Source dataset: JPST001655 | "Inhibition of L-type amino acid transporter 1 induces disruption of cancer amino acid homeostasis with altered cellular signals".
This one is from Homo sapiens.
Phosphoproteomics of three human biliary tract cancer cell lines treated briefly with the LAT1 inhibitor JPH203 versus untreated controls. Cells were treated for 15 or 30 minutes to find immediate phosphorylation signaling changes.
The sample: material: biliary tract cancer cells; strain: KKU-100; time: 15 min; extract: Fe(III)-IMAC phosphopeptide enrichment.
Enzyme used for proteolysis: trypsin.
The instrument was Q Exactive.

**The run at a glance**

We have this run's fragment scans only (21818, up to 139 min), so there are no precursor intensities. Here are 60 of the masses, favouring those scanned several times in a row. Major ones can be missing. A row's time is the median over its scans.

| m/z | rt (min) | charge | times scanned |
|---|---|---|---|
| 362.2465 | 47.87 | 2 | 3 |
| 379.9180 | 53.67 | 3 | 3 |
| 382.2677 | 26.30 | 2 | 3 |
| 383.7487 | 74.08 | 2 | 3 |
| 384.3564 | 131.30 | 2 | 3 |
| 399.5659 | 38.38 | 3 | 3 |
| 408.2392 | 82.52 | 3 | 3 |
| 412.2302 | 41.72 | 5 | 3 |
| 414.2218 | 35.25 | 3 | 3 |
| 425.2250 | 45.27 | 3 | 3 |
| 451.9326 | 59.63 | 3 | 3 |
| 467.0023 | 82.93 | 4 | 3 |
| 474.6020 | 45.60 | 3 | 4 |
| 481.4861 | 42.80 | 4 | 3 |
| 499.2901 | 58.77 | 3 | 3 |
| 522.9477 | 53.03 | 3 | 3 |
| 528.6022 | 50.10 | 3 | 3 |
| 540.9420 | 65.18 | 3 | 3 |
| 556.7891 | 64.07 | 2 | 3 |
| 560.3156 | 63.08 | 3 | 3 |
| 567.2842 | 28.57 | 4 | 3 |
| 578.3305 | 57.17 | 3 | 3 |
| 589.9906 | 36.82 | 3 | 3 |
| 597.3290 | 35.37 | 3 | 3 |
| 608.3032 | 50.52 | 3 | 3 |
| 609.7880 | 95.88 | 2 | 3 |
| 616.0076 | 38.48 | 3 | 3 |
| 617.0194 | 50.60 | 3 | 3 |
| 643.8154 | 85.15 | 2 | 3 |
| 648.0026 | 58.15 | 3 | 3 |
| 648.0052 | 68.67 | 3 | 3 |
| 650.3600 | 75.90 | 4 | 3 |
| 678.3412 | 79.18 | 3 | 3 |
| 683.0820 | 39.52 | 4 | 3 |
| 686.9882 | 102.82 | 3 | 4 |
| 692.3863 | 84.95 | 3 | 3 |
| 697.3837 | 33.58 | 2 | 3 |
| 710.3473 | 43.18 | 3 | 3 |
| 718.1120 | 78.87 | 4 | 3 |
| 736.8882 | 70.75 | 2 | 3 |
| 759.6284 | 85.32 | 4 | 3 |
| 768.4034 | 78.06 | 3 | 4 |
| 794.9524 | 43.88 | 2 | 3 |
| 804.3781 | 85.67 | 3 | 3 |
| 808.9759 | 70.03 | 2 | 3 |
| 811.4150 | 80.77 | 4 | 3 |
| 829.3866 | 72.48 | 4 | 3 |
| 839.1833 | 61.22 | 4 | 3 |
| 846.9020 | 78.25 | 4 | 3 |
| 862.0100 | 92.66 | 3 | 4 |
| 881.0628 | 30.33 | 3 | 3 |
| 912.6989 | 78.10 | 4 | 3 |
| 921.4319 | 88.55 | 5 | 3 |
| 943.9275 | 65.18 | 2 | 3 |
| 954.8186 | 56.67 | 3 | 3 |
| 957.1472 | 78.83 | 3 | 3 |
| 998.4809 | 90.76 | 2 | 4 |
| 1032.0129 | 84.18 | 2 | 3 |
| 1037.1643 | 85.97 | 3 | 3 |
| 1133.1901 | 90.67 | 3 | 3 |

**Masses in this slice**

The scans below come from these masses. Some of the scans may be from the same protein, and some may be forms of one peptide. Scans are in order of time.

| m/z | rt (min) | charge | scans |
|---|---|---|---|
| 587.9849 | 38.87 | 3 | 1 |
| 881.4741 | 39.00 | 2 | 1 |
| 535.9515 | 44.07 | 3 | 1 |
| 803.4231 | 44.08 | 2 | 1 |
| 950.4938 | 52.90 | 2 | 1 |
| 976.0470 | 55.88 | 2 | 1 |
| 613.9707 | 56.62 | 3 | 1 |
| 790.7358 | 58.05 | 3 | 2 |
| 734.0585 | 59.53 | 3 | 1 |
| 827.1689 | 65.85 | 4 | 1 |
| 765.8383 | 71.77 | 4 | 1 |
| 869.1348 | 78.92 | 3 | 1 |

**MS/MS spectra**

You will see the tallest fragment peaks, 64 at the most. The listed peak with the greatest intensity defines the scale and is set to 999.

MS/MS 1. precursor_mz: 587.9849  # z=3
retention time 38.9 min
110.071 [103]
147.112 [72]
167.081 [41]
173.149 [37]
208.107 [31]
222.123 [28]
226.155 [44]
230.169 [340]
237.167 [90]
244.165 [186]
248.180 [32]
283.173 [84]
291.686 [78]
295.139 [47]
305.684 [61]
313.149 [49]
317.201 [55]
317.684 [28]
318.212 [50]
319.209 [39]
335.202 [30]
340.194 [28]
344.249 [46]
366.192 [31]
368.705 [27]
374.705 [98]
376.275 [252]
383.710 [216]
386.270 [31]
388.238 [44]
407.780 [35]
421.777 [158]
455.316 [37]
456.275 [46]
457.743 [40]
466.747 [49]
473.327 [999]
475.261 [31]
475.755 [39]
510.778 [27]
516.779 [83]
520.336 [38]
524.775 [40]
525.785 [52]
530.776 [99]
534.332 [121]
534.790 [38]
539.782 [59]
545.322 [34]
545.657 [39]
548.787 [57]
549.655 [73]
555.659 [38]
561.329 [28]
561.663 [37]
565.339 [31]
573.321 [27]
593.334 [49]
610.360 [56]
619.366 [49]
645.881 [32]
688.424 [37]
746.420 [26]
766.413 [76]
Interpreted peaks: 376.275 y1 | 473.327 y2 | 237.167 y2^2 | 386.270 b1 | 610.360 b3 | 305.684 b3^2 | 455.316 y2-H2O | 456.275 b2-NH3 | 593.334 b3-NH3 | 340.194 b4-H3PO4^2 | 766.413 b5-H3PO4 | 383.710 b5-H3PO4^2 | 475.755 b7-H3PO4^2 | 539.782 b8-H3PO4^2 | 295.139 int. PSQ-H2O | 313.149 int. PSQ | 110.071 imm H | 230.169 whole tag
Proposed sequence: (+229.16)-RSHS(+79.97)SPSQIPK(+229.16) (tentative, 55%); or (+229.16)-RSHSS(+79.97)PSQIPK(+229.16) (tentative, 45%)
The doubt is over which residue is modified.
Protein: Inactive tyrosine-protein kinase PEAK1 (PEAK1, Q9H792)

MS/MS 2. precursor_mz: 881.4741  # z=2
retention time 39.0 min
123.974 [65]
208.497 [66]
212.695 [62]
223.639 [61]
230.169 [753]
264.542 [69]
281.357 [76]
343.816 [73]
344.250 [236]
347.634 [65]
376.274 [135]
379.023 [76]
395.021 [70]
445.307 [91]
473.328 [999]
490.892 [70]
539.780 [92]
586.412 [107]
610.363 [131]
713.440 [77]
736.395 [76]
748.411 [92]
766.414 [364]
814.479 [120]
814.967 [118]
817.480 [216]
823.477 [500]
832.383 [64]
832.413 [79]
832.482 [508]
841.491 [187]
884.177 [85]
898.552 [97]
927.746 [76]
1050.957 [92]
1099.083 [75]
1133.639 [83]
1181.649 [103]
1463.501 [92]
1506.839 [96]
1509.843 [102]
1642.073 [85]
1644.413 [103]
Interpreted peaks: 376.274 y1 | 473.328 y2 | 586.412 y3 | 898.552 y6 | 610.363 b3 | 766.414 b5-H3PO4 | 539.780 b8-H3PO4^2 | 445.307 a2 | 832.482 precursor-H3PO4^2 | 230.169 whole tag
Proposed sequence: (+229.16)-RSHSS(+79.97)PSQIPK(+229.16) (fairly confident, 90%); or (+229.16)-RSHS(+79.97)SPSQIPK(+229.16) (doubtful, 10%)
The doubt is over which residue is modified.
Protein: Inactive tyrosine-protein kinase PEAK1 (PEAK1, Q9H792)

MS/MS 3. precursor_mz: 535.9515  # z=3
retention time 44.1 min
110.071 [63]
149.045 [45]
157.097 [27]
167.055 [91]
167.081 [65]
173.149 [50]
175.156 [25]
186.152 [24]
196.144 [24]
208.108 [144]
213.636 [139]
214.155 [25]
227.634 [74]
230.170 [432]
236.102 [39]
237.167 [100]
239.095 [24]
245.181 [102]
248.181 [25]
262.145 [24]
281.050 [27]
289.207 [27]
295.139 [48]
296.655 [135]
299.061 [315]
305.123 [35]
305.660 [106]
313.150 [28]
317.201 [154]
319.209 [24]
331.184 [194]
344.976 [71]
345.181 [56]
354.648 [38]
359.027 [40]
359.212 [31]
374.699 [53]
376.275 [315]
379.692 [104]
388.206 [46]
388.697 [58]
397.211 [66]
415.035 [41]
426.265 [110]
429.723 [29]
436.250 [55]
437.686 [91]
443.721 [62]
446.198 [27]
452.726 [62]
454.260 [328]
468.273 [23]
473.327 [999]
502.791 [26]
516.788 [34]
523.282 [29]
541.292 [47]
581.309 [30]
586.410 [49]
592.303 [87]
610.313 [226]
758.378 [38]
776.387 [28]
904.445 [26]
Compared with scan 2, the neutral mass is about 156.10 Da lighter. Recurring here: that scan's y1, y2 and y3. Shifted by that mass: that scan's b3 to 454.260 (b2 here).
Interpreted peaks: 376.275 y1 | 473.327 y2 | 237.167 y2^2 | 586.410 y3 | 317.201 b1 | 454.260 b2 | 227.634 b2^2 | 541.292 b3 | 354.648 b4^2 | 436.250 b2-H2O | 523.282 b3-H2O | 262.145 b3-H2O^2 | 610.313 b4-H3PO4 | 305.660 b4-H3PO4^2 | 437.686 b6-H2O^2 | 289.207 a1 | 426.265 a2 | 295.139 int. PSQ-H2O | 313.150 int. PSQ | 110.071 imm H | 230.170 whole tag
Proposed sequence: (+229.16)-SHSS(+79.97)PSQIPK(+229.16) (fairly confident, 95%)
Protein: Inactive tyrosine-protein kinase PEAK1 (PEAK1, Q9H792)

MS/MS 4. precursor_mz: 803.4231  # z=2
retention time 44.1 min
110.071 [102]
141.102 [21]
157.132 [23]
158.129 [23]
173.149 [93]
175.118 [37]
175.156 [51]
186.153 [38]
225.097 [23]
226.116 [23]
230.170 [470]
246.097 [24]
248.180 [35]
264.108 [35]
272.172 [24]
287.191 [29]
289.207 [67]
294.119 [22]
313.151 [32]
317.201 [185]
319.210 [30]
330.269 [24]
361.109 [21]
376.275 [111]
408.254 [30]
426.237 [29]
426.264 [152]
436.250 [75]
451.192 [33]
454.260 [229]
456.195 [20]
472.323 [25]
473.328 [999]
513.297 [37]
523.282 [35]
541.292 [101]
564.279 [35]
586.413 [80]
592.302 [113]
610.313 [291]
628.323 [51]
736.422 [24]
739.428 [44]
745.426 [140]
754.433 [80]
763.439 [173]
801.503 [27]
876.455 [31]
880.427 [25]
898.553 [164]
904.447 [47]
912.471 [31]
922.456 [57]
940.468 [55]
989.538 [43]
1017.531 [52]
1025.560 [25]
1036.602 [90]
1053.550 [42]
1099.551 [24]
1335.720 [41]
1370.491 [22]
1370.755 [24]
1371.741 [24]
The same neutral mass as scan 3, at another charge and at about the same time. Recurring here: that scan's b1, b2, b3, y1, y2 and y3.
Interpreted peaks: 376.275 y1 | 473.328 y2 | 586.413 y3 | 801.503 y5 | 898.553 y6 | 317.201 b1 | 454.260 b2 | 541.292 b3 | 436.250 b2-H2O | 523.282 b3-H2O | 610.313 b4-H3PO4 | 922.456 b7-H3PO4 | 289.207 a1 | 426.264 a2 | 513.297 a3 | 754.433 precursor-H3PO4^2 | 225.097 int. HS | 313.151 int. PSQ | 426.237 int. PSQI | 110.071 imm H | 230.170 whole tag
Proposed sequence: (+229.16)-SHSS(+79.97)PSQIPK(+229.16) (confident, 98%)
Protein: Inactive tyrosine-protein kinase PEAK1 (PEAK1, Q9H792)

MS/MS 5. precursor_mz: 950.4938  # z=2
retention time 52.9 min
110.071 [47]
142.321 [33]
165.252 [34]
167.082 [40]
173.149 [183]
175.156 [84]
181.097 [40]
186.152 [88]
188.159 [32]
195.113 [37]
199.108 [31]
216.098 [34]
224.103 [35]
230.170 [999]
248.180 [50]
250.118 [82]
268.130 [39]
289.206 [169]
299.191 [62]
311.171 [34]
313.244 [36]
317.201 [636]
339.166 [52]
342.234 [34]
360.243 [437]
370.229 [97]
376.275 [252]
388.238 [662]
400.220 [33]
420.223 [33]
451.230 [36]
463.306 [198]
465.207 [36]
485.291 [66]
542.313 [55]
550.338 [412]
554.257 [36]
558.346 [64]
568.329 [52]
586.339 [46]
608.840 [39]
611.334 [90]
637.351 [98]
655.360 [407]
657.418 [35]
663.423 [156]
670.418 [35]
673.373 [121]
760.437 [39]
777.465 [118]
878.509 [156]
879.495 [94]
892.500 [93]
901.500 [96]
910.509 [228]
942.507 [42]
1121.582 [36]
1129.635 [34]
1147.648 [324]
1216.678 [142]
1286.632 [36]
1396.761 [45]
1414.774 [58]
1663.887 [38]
Interpreted peaks: 376.275 y1 | 463.306 y2 | 550.338 y3 | 663.423 y4 | 777.465 y5 | 878.509 y6 | 1147.648 y9 | 317.201 b1 | 388.238 b2 | 485.291 b3 | 586.339 b4 | 760.437 y5-NH3 | 1129.635 y9-H2O | 1216.678 y10-H3PO4 | 608.840 y10-H3PO4^2 | 1414.774 y12-H3PO4 | 370.229 b2-H2O | 568.329 b4-H2O | 655.360 b5-H3PO4 | 289.206 a1 | 360.243 a2 | 558.346 a4 | 901.500 precursor-H3PO4^2 | 181.097 int. PT-H2O | 199.108 int. PT | 216.098 int. TN | 400.220 int. ATNI | 230.170 whole tag
Proposed sequence: (+229.16)-SAPTS(+79.97)PTATNISSK(+229.16) (fairly confident, 90%); or (+229.16)-SAPTSPT(+79.97)ATNISSK(+229.16) (doubtful, 5%)
The doubt is over which residue is modified.
Protein: Inactive tyrosine-protein kinase PEAK1 (PEAK1, Q9H792)

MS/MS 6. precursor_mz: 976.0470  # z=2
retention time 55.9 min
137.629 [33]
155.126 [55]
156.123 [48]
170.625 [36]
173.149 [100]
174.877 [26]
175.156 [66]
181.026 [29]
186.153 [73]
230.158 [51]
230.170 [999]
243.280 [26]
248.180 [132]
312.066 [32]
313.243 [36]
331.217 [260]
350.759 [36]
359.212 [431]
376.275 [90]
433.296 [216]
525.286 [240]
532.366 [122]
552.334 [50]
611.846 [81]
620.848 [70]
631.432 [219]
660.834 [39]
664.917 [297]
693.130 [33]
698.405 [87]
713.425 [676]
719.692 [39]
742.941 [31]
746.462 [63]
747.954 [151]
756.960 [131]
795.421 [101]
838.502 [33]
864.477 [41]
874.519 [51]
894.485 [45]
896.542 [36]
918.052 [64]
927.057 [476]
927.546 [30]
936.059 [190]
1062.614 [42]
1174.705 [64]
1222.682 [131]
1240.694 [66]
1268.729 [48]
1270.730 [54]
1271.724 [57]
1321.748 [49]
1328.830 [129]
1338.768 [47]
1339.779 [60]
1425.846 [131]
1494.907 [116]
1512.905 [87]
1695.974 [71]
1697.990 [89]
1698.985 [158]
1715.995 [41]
Interpreted peaks: 376.275 y1 | 433.296 y2 | 532.366 y3 | 631.432 y4 | 746.462 y5 | 874.519 y6 | 1328.830 y8 | 664.917 y8^2 | 359.212 b1 | 660.834 b7^2 | 1494.907 y10-H3PO4 | 747.954 y10-H3PO4^2 | 525.286 b3-H3PO4 | 1222.682 b7-H3PO4 | 611.846 b7-H3PO4^2 | 1321.748 b8-H3PO4 | 331.217 a1 | 927.057 precursor-H3PO4^2 | 698.405 int. PK(+229.16)QD | 896.542 int. PK(+229.16)QDVV | 230.170 whole tag
Proposed sequence: (+229.16)-EPS(+79.97)PK(+229.16)QDVVGK(+229.16) (confident, 99%)
Protein: MYND-type zinc finger-containing chromatin reader ZMYND8 (ZMYND8, Q9ULU4)

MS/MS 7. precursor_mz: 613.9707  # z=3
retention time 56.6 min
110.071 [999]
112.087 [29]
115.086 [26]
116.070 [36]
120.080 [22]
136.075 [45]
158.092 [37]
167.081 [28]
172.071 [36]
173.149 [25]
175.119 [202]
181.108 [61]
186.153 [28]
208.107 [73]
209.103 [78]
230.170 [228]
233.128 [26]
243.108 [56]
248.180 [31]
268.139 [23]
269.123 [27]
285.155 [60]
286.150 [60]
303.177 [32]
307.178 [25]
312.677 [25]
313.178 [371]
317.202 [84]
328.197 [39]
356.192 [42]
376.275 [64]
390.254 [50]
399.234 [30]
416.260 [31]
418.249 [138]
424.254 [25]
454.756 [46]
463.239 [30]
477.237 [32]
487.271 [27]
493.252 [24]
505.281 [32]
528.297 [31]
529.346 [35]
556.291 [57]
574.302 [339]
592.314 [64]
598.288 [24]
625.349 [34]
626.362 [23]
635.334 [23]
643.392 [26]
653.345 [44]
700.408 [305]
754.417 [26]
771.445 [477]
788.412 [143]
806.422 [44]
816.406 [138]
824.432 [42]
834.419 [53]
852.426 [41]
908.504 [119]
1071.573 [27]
Interpreted peaks: 175.119 y1 | 303.177 y2 | 416.260 y3 | 529.346 y4 | 643.392 y5 | 700.408 y6 | 771.445 y7 | 908.504 y8 | 454.756 y8^2 | 1071.573 y9 | 317.202 b1 | 418.249 b2 | 505.281 b3 | 158.092 y1-NH3 | 286.150 y2-NH3 | 399.234 y3-NH3 | 626.362 y5-NH3 | 754.417 y7-NH3 | 487.271 b3-H2O | 574.302 b4-H3PO4 | 834.419 b6-H3PO4 | 390.254 a2 | 172.071 int. GN | 181.108 int. HA-CO | 209.103 int. HA | 243.108 int. AGN | 285.155 int. GNL | 356.192 int. AGNL | 110.071 imm H | 112.087 imm R-NH3 | 136.075 imm Y | 230.170 whole tag
Proposed sequence: (+229.16)-STSS(+79.97)PYHAGNLLQR (fairly confident, 95%)
Protein: Inactive tyrosine-protein kinase PEAK1 (PEAK1, Q9H792)

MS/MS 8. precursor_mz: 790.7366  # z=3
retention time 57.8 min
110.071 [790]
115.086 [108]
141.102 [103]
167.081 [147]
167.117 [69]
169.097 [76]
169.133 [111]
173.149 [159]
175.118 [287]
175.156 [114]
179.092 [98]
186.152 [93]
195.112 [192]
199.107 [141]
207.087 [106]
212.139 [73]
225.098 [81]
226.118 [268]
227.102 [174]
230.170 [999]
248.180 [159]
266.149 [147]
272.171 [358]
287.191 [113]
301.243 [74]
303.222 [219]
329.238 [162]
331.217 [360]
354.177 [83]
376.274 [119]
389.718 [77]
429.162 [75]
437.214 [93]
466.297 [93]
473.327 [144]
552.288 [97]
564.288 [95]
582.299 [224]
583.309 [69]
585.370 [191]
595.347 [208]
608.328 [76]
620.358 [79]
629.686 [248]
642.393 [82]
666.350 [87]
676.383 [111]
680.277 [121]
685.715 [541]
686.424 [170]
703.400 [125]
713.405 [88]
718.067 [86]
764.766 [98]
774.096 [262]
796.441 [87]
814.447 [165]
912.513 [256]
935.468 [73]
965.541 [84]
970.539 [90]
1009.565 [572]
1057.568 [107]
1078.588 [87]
Interpreted peaks: 175.118 y1 | 585.370 y5 | 686.424 y6 | 912.513 y8 | 1009.565 y9 | 331.217 b1 | 713.405 b5 | 814.447 b6 | 970.539 b8 | 1057.568 b9 | 1078.588 y10-H3PO4 | 608.328 y11-H3PO4^2 | 796.441 b6-H2O | 303.222 a1 | 583.309 int. PPSTTV | 110.071 imm H | 230.170 whole tag
Proposed sequence: (+229.16)-TPPSTTVGSHS(+79.97)PPETPVLTR (confident, 99%)
Protein: MYND-type zinc finger-containing chromatin reader ZMYND8 (ZMYND8, Q9ULU4)

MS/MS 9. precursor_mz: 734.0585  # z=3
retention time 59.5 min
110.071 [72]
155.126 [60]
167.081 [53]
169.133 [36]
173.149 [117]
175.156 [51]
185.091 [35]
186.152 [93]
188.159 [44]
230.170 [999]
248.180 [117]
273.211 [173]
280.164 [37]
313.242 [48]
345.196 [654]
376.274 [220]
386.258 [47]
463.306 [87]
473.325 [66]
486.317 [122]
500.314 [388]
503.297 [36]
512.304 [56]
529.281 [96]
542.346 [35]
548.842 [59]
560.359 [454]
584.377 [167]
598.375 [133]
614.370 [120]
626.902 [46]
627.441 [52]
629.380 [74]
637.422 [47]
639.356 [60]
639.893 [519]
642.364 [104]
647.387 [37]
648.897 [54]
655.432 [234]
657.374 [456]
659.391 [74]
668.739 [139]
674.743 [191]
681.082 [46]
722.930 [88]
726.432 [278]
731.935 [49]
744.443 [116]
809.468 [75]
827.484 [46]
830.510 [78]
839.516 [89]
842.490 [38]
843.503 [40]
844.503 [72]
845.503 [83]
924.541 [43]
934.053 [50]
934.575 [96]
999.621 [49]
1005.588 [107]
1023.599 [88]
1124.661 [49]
Interpreted peaks: 376.274 y1 | 463.306 y2 | 560.359 y3 | 345.196 b1 | 529.281 b3 | 642.364 b4 | 999.621 b5 | 500.314 b5^2 | 548.842 b6^2 | 598.375 b7^2 | 542.346 y3-H2O | 629.380 y4-H3PO4 | 726.432 y5-H3PO4 | 639.893 b8-H3PO4^2 | 614.370 a4 | 655.432 int. PSIK(+229.16) | 230.170 whole tag
Proposed sequence: (+229.16)-DPSIK(+229.16)PVT(+79.97)PS(+79.97)PSK(+229.16) (confident, 99%)
Protein: Inactive tyrosine-protein kinase PEAK1 (PEAK1, Q9H792)

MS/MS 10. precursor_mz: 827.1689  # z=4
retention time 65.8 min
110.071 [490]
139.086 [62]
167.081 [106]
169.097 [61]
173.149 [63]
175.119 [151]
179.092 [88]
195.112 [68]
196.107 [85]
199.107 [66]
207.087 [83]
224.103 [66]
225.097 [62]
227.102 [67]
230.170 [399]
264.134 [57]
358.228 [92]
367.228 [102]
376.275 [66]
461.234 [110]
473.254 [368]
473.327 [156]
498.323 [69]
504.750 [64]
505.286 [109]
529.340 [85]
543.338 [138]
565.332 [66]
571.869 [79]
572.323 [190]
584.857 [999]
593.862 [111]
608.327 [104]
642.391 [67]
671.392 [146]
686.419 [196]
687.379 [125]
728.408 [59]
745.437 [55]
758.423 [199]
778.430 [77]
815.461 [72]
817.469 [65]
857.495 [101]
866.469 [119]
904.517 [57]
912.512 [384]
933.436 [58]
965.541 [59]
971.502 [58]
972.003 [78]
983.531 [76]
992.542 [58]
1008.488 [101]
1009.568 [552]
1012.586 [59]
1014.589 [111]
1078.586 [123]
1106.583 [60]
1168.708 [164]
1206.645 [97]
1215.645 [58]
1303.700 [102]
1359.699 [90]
Compared with scan 8, the neutral mass is about 935.46 Da heavier. Shared peaks include that scan's y1, y6, y8 and y9.
Interpreted peaks: 175.119 y1 | 686.419 y6 | 815.461 y7 | 912.512 y8 | 1009.568 y9 | 505.286 y9^2 | 358.228 b1 | 473.254 b2 | 572.323 b3 | 671.392 b4 | 728.408 b5 | 543.338 b6^2 | 992.542 y9-NH3 | 1078.586 y10-H3PO4 | 1215.645 y11-H3PO4 | 608.327 y11-H3PO4^2 | 1359.699 y13-H3PO4 | 971.502 y19-H3PO4^2 | 1168.708 b7-H3PO4 | 584.857 b7-H3PO4^2 | 904.517 b14-H3PO4^2 | 195.112 int. PP | 199.107 int. TP | 207.087 int. SH-H2O | 225.097 int. SH | 227.102 int. PE | 110.071 imm H | 230.170 whole tag | 972.003 y19-H3PO4^2 13C
Proposed sequence: (+229.16)-QDVVGK(+229.16)T(+79.97)PPSTTVGSHS(+79.97)PPETPVLTR (fairly confident, 90%)
Protein: MYND-type zinc finger-containing chromatin reader ZMYND8 (ZMYND8, Q9ULU4)

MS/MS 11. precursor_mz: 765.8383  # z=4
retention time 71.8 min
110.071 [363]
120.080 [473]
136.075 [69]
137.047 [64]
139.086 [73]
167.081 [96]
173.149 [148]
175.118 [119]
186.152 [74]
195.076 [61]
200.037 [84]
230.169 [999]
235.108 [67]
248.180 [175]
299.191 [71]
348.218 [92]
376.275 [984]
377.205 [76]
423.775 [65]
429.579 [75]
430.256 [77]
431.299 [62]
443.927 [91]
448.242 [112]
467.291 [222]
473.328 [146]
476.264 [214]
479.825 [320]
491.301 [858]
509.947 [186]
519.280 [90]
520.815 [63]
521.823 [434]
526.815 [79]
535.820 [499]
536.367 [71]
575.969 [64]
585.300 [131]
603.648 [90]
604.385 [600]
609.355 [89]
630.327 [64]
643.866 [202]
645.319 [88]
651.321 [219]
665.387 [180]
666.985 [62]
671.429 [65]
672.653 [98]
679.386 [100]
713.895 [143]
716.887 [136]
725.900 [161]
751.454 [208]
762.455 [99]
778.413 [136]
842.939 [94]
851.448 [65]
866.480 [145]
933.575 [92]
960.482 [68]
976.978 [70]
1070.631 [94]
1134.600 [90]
Interpreted peaks: 376.275 y1 | 491.301 y2 | 604.385 y3 | 751.454 y4 | 866.480 y5 | 423.775 b4^2 | 933.575 b5 | 467.291 b5^2 | 1070.631 b6 | 535.820 b6^2 | 609.355 b7^2 | 526.815 b6-H2O^2 | 643.866 b8-H3PO4^2 | 679.386 b9-H3PO4^2 | 110.071 imm H | 120.080 imm F | 230.169 whole tag
Proposed sequence: (+229.16)-K(+229.16)ATSSHFS(+79.97)AS(+79.97)EES(+79.97)M(+15.99)DFLDK(+229.16) (confident, 99%)
Protein: MYND-type zinc finger-containing chromatin reader ZMYND8 (ZMYND8, Q9ULU4)

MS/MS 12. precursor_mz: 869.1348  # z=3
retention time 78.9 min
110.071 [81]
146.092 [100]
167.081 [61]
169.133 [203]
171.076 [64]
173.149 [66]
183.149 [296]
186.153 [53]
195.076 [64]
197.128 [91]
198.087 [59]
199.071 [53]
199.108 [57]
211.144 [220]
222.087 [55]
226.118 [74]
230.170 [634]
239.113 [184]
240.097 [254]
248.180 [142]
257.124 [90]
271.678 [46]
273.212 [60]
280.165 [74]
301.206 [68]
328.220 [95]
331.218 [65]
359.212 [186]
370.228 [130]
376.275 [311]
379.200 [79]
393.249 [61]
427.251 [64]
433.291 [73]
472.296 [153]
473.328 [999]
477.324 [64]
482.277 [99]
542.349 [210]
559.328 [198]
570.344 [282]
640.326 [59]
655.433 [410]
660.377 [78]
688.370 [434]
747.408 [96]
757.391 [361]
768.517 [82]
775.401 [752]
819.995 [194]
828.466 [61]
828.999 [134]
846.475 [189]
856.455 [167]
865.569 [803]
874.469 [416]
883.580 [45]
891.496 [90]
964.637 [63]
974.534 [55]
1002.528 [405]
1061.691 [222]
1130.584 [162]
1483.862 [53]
Interpreted peaks: 376.275 y1 | 473.328 y2 | 640.326 y3 | 482.277 y6^2 | 359.212 b1 | 472.296 b2 | 559.328 b3 | 688.370 b4 | 775.401 b5 | 874.469 b6 | 1002.528 b7 | 1130.584 b8 | 542.349 y3-H3PO4 | 271.678 y3-H3PO4^2 | 655.433 y4-H3PO4 | 328.220 y4-H3PO4^2 | 768.517 y5-H3PO4 | 865.569 y6-H3PO4 | 433.291 y6-H3PO4^2 | 964.637 y7-H3PO4 | 1061.691 y8-H3PO4 | 757.391 b5-H2O | 856.455 b6-H2O | 331.218 a1 | 660.377 a4 | 747.408 a5 | 846.475 a6 | 974.534 a7 | 169.133 int. PV-CO | 183.149 int. PL-CO | 197.128 int. PV | 199.108 int. TP | 211.144 int. PL | 257.124 int. QQ | 230.170 whole tag
Proposed sequence: (+229.16)-ELSESVQQQSTPVPLIS(+79.97)PK(+229.16) (confident, 99%)
Protein: MYND-type zinc finger-containing chromatin reader ZMYND8 (ZMYND8, Q9ULU4)

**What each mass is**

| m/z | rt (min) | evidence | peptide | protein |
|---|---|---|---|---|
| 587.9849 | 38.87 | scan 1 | (+229.16)-RSHS(+79.97)SPSQIPK(+229.16) (site uncertain) | PEAK1 |
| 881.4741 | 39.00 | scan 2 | (+229.16)-RSHSS(+79.97)PSQIPK(+229.16) (site uncertain) | PEAK1 |
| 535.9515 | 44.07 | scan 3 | (+229.16)-SHSS(+79.97)PSQIPK(+229.16) | PEAK1 |
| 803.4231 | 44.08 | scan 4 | (+229.16)-SHSS(+79.97)PSQIPK(+229.16) | PEAK1 |
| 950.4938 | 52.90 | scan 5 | (+229.16)-SAPTS(+79.97)PTATNISSK(+229.16) (site uncertain) | PEAK1 |
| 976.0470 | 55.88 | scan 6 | (+229.16)-EPS(+79.97)PK(+229.16)QDVVGK(+229.16) | ZMYND8 |
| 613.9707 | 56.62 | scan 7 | (+229.16)-STSS(+79.97)PYHAGNLLQR | PEAK1 |
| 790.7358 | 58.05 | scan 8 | (+229.16)-TPPSTTVGSHS(+79.97)PPETPVLTR | ZMYND8 |
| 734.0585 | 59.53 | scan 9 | (+229.16)-DPSIK(+229.16)PVT(+79.97)PS(+79.97)PSK(+229.16) | PEAK1 |
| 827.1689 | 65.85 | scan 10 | (+229.16)-QDVVGK(+229.16)T(+79.97)PPSTTVGSHS(+79.97)PPETPVLTR | ZMYND8 |
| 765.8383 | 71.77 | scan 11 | (+229.16)-K(+229.16)ATSSHFS(+79.97)AS(+79.97)EES(+79.97)M(+15.99)DFLDK(+229.16) | ZMYND8 |
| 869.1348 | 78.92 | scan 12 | (+229.16)-ELSESVQQQSTPVPLIS(+79.97)PK(+229.16) | ZMYND8 |

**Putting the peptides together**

- Scans 1, 2, 3, 4, 5, 7 and 9: 5 peptides of Inactive tyrosine-protein kinase PEAK1 (PEAK1, Q9H792). These scans cover residues 568-581, 845-857, 875-888 and 1032-1042 of its 1746 residues.
- Scans 6, 8, 10, 11 and 12: 5 peptides of MYND-type zinc finger-containing chromatin reader ZMYND8 (ZMYND8, Q9ULU4). These scans cover residues 453-471, 531-549 and 735-765 of its 1186 residues.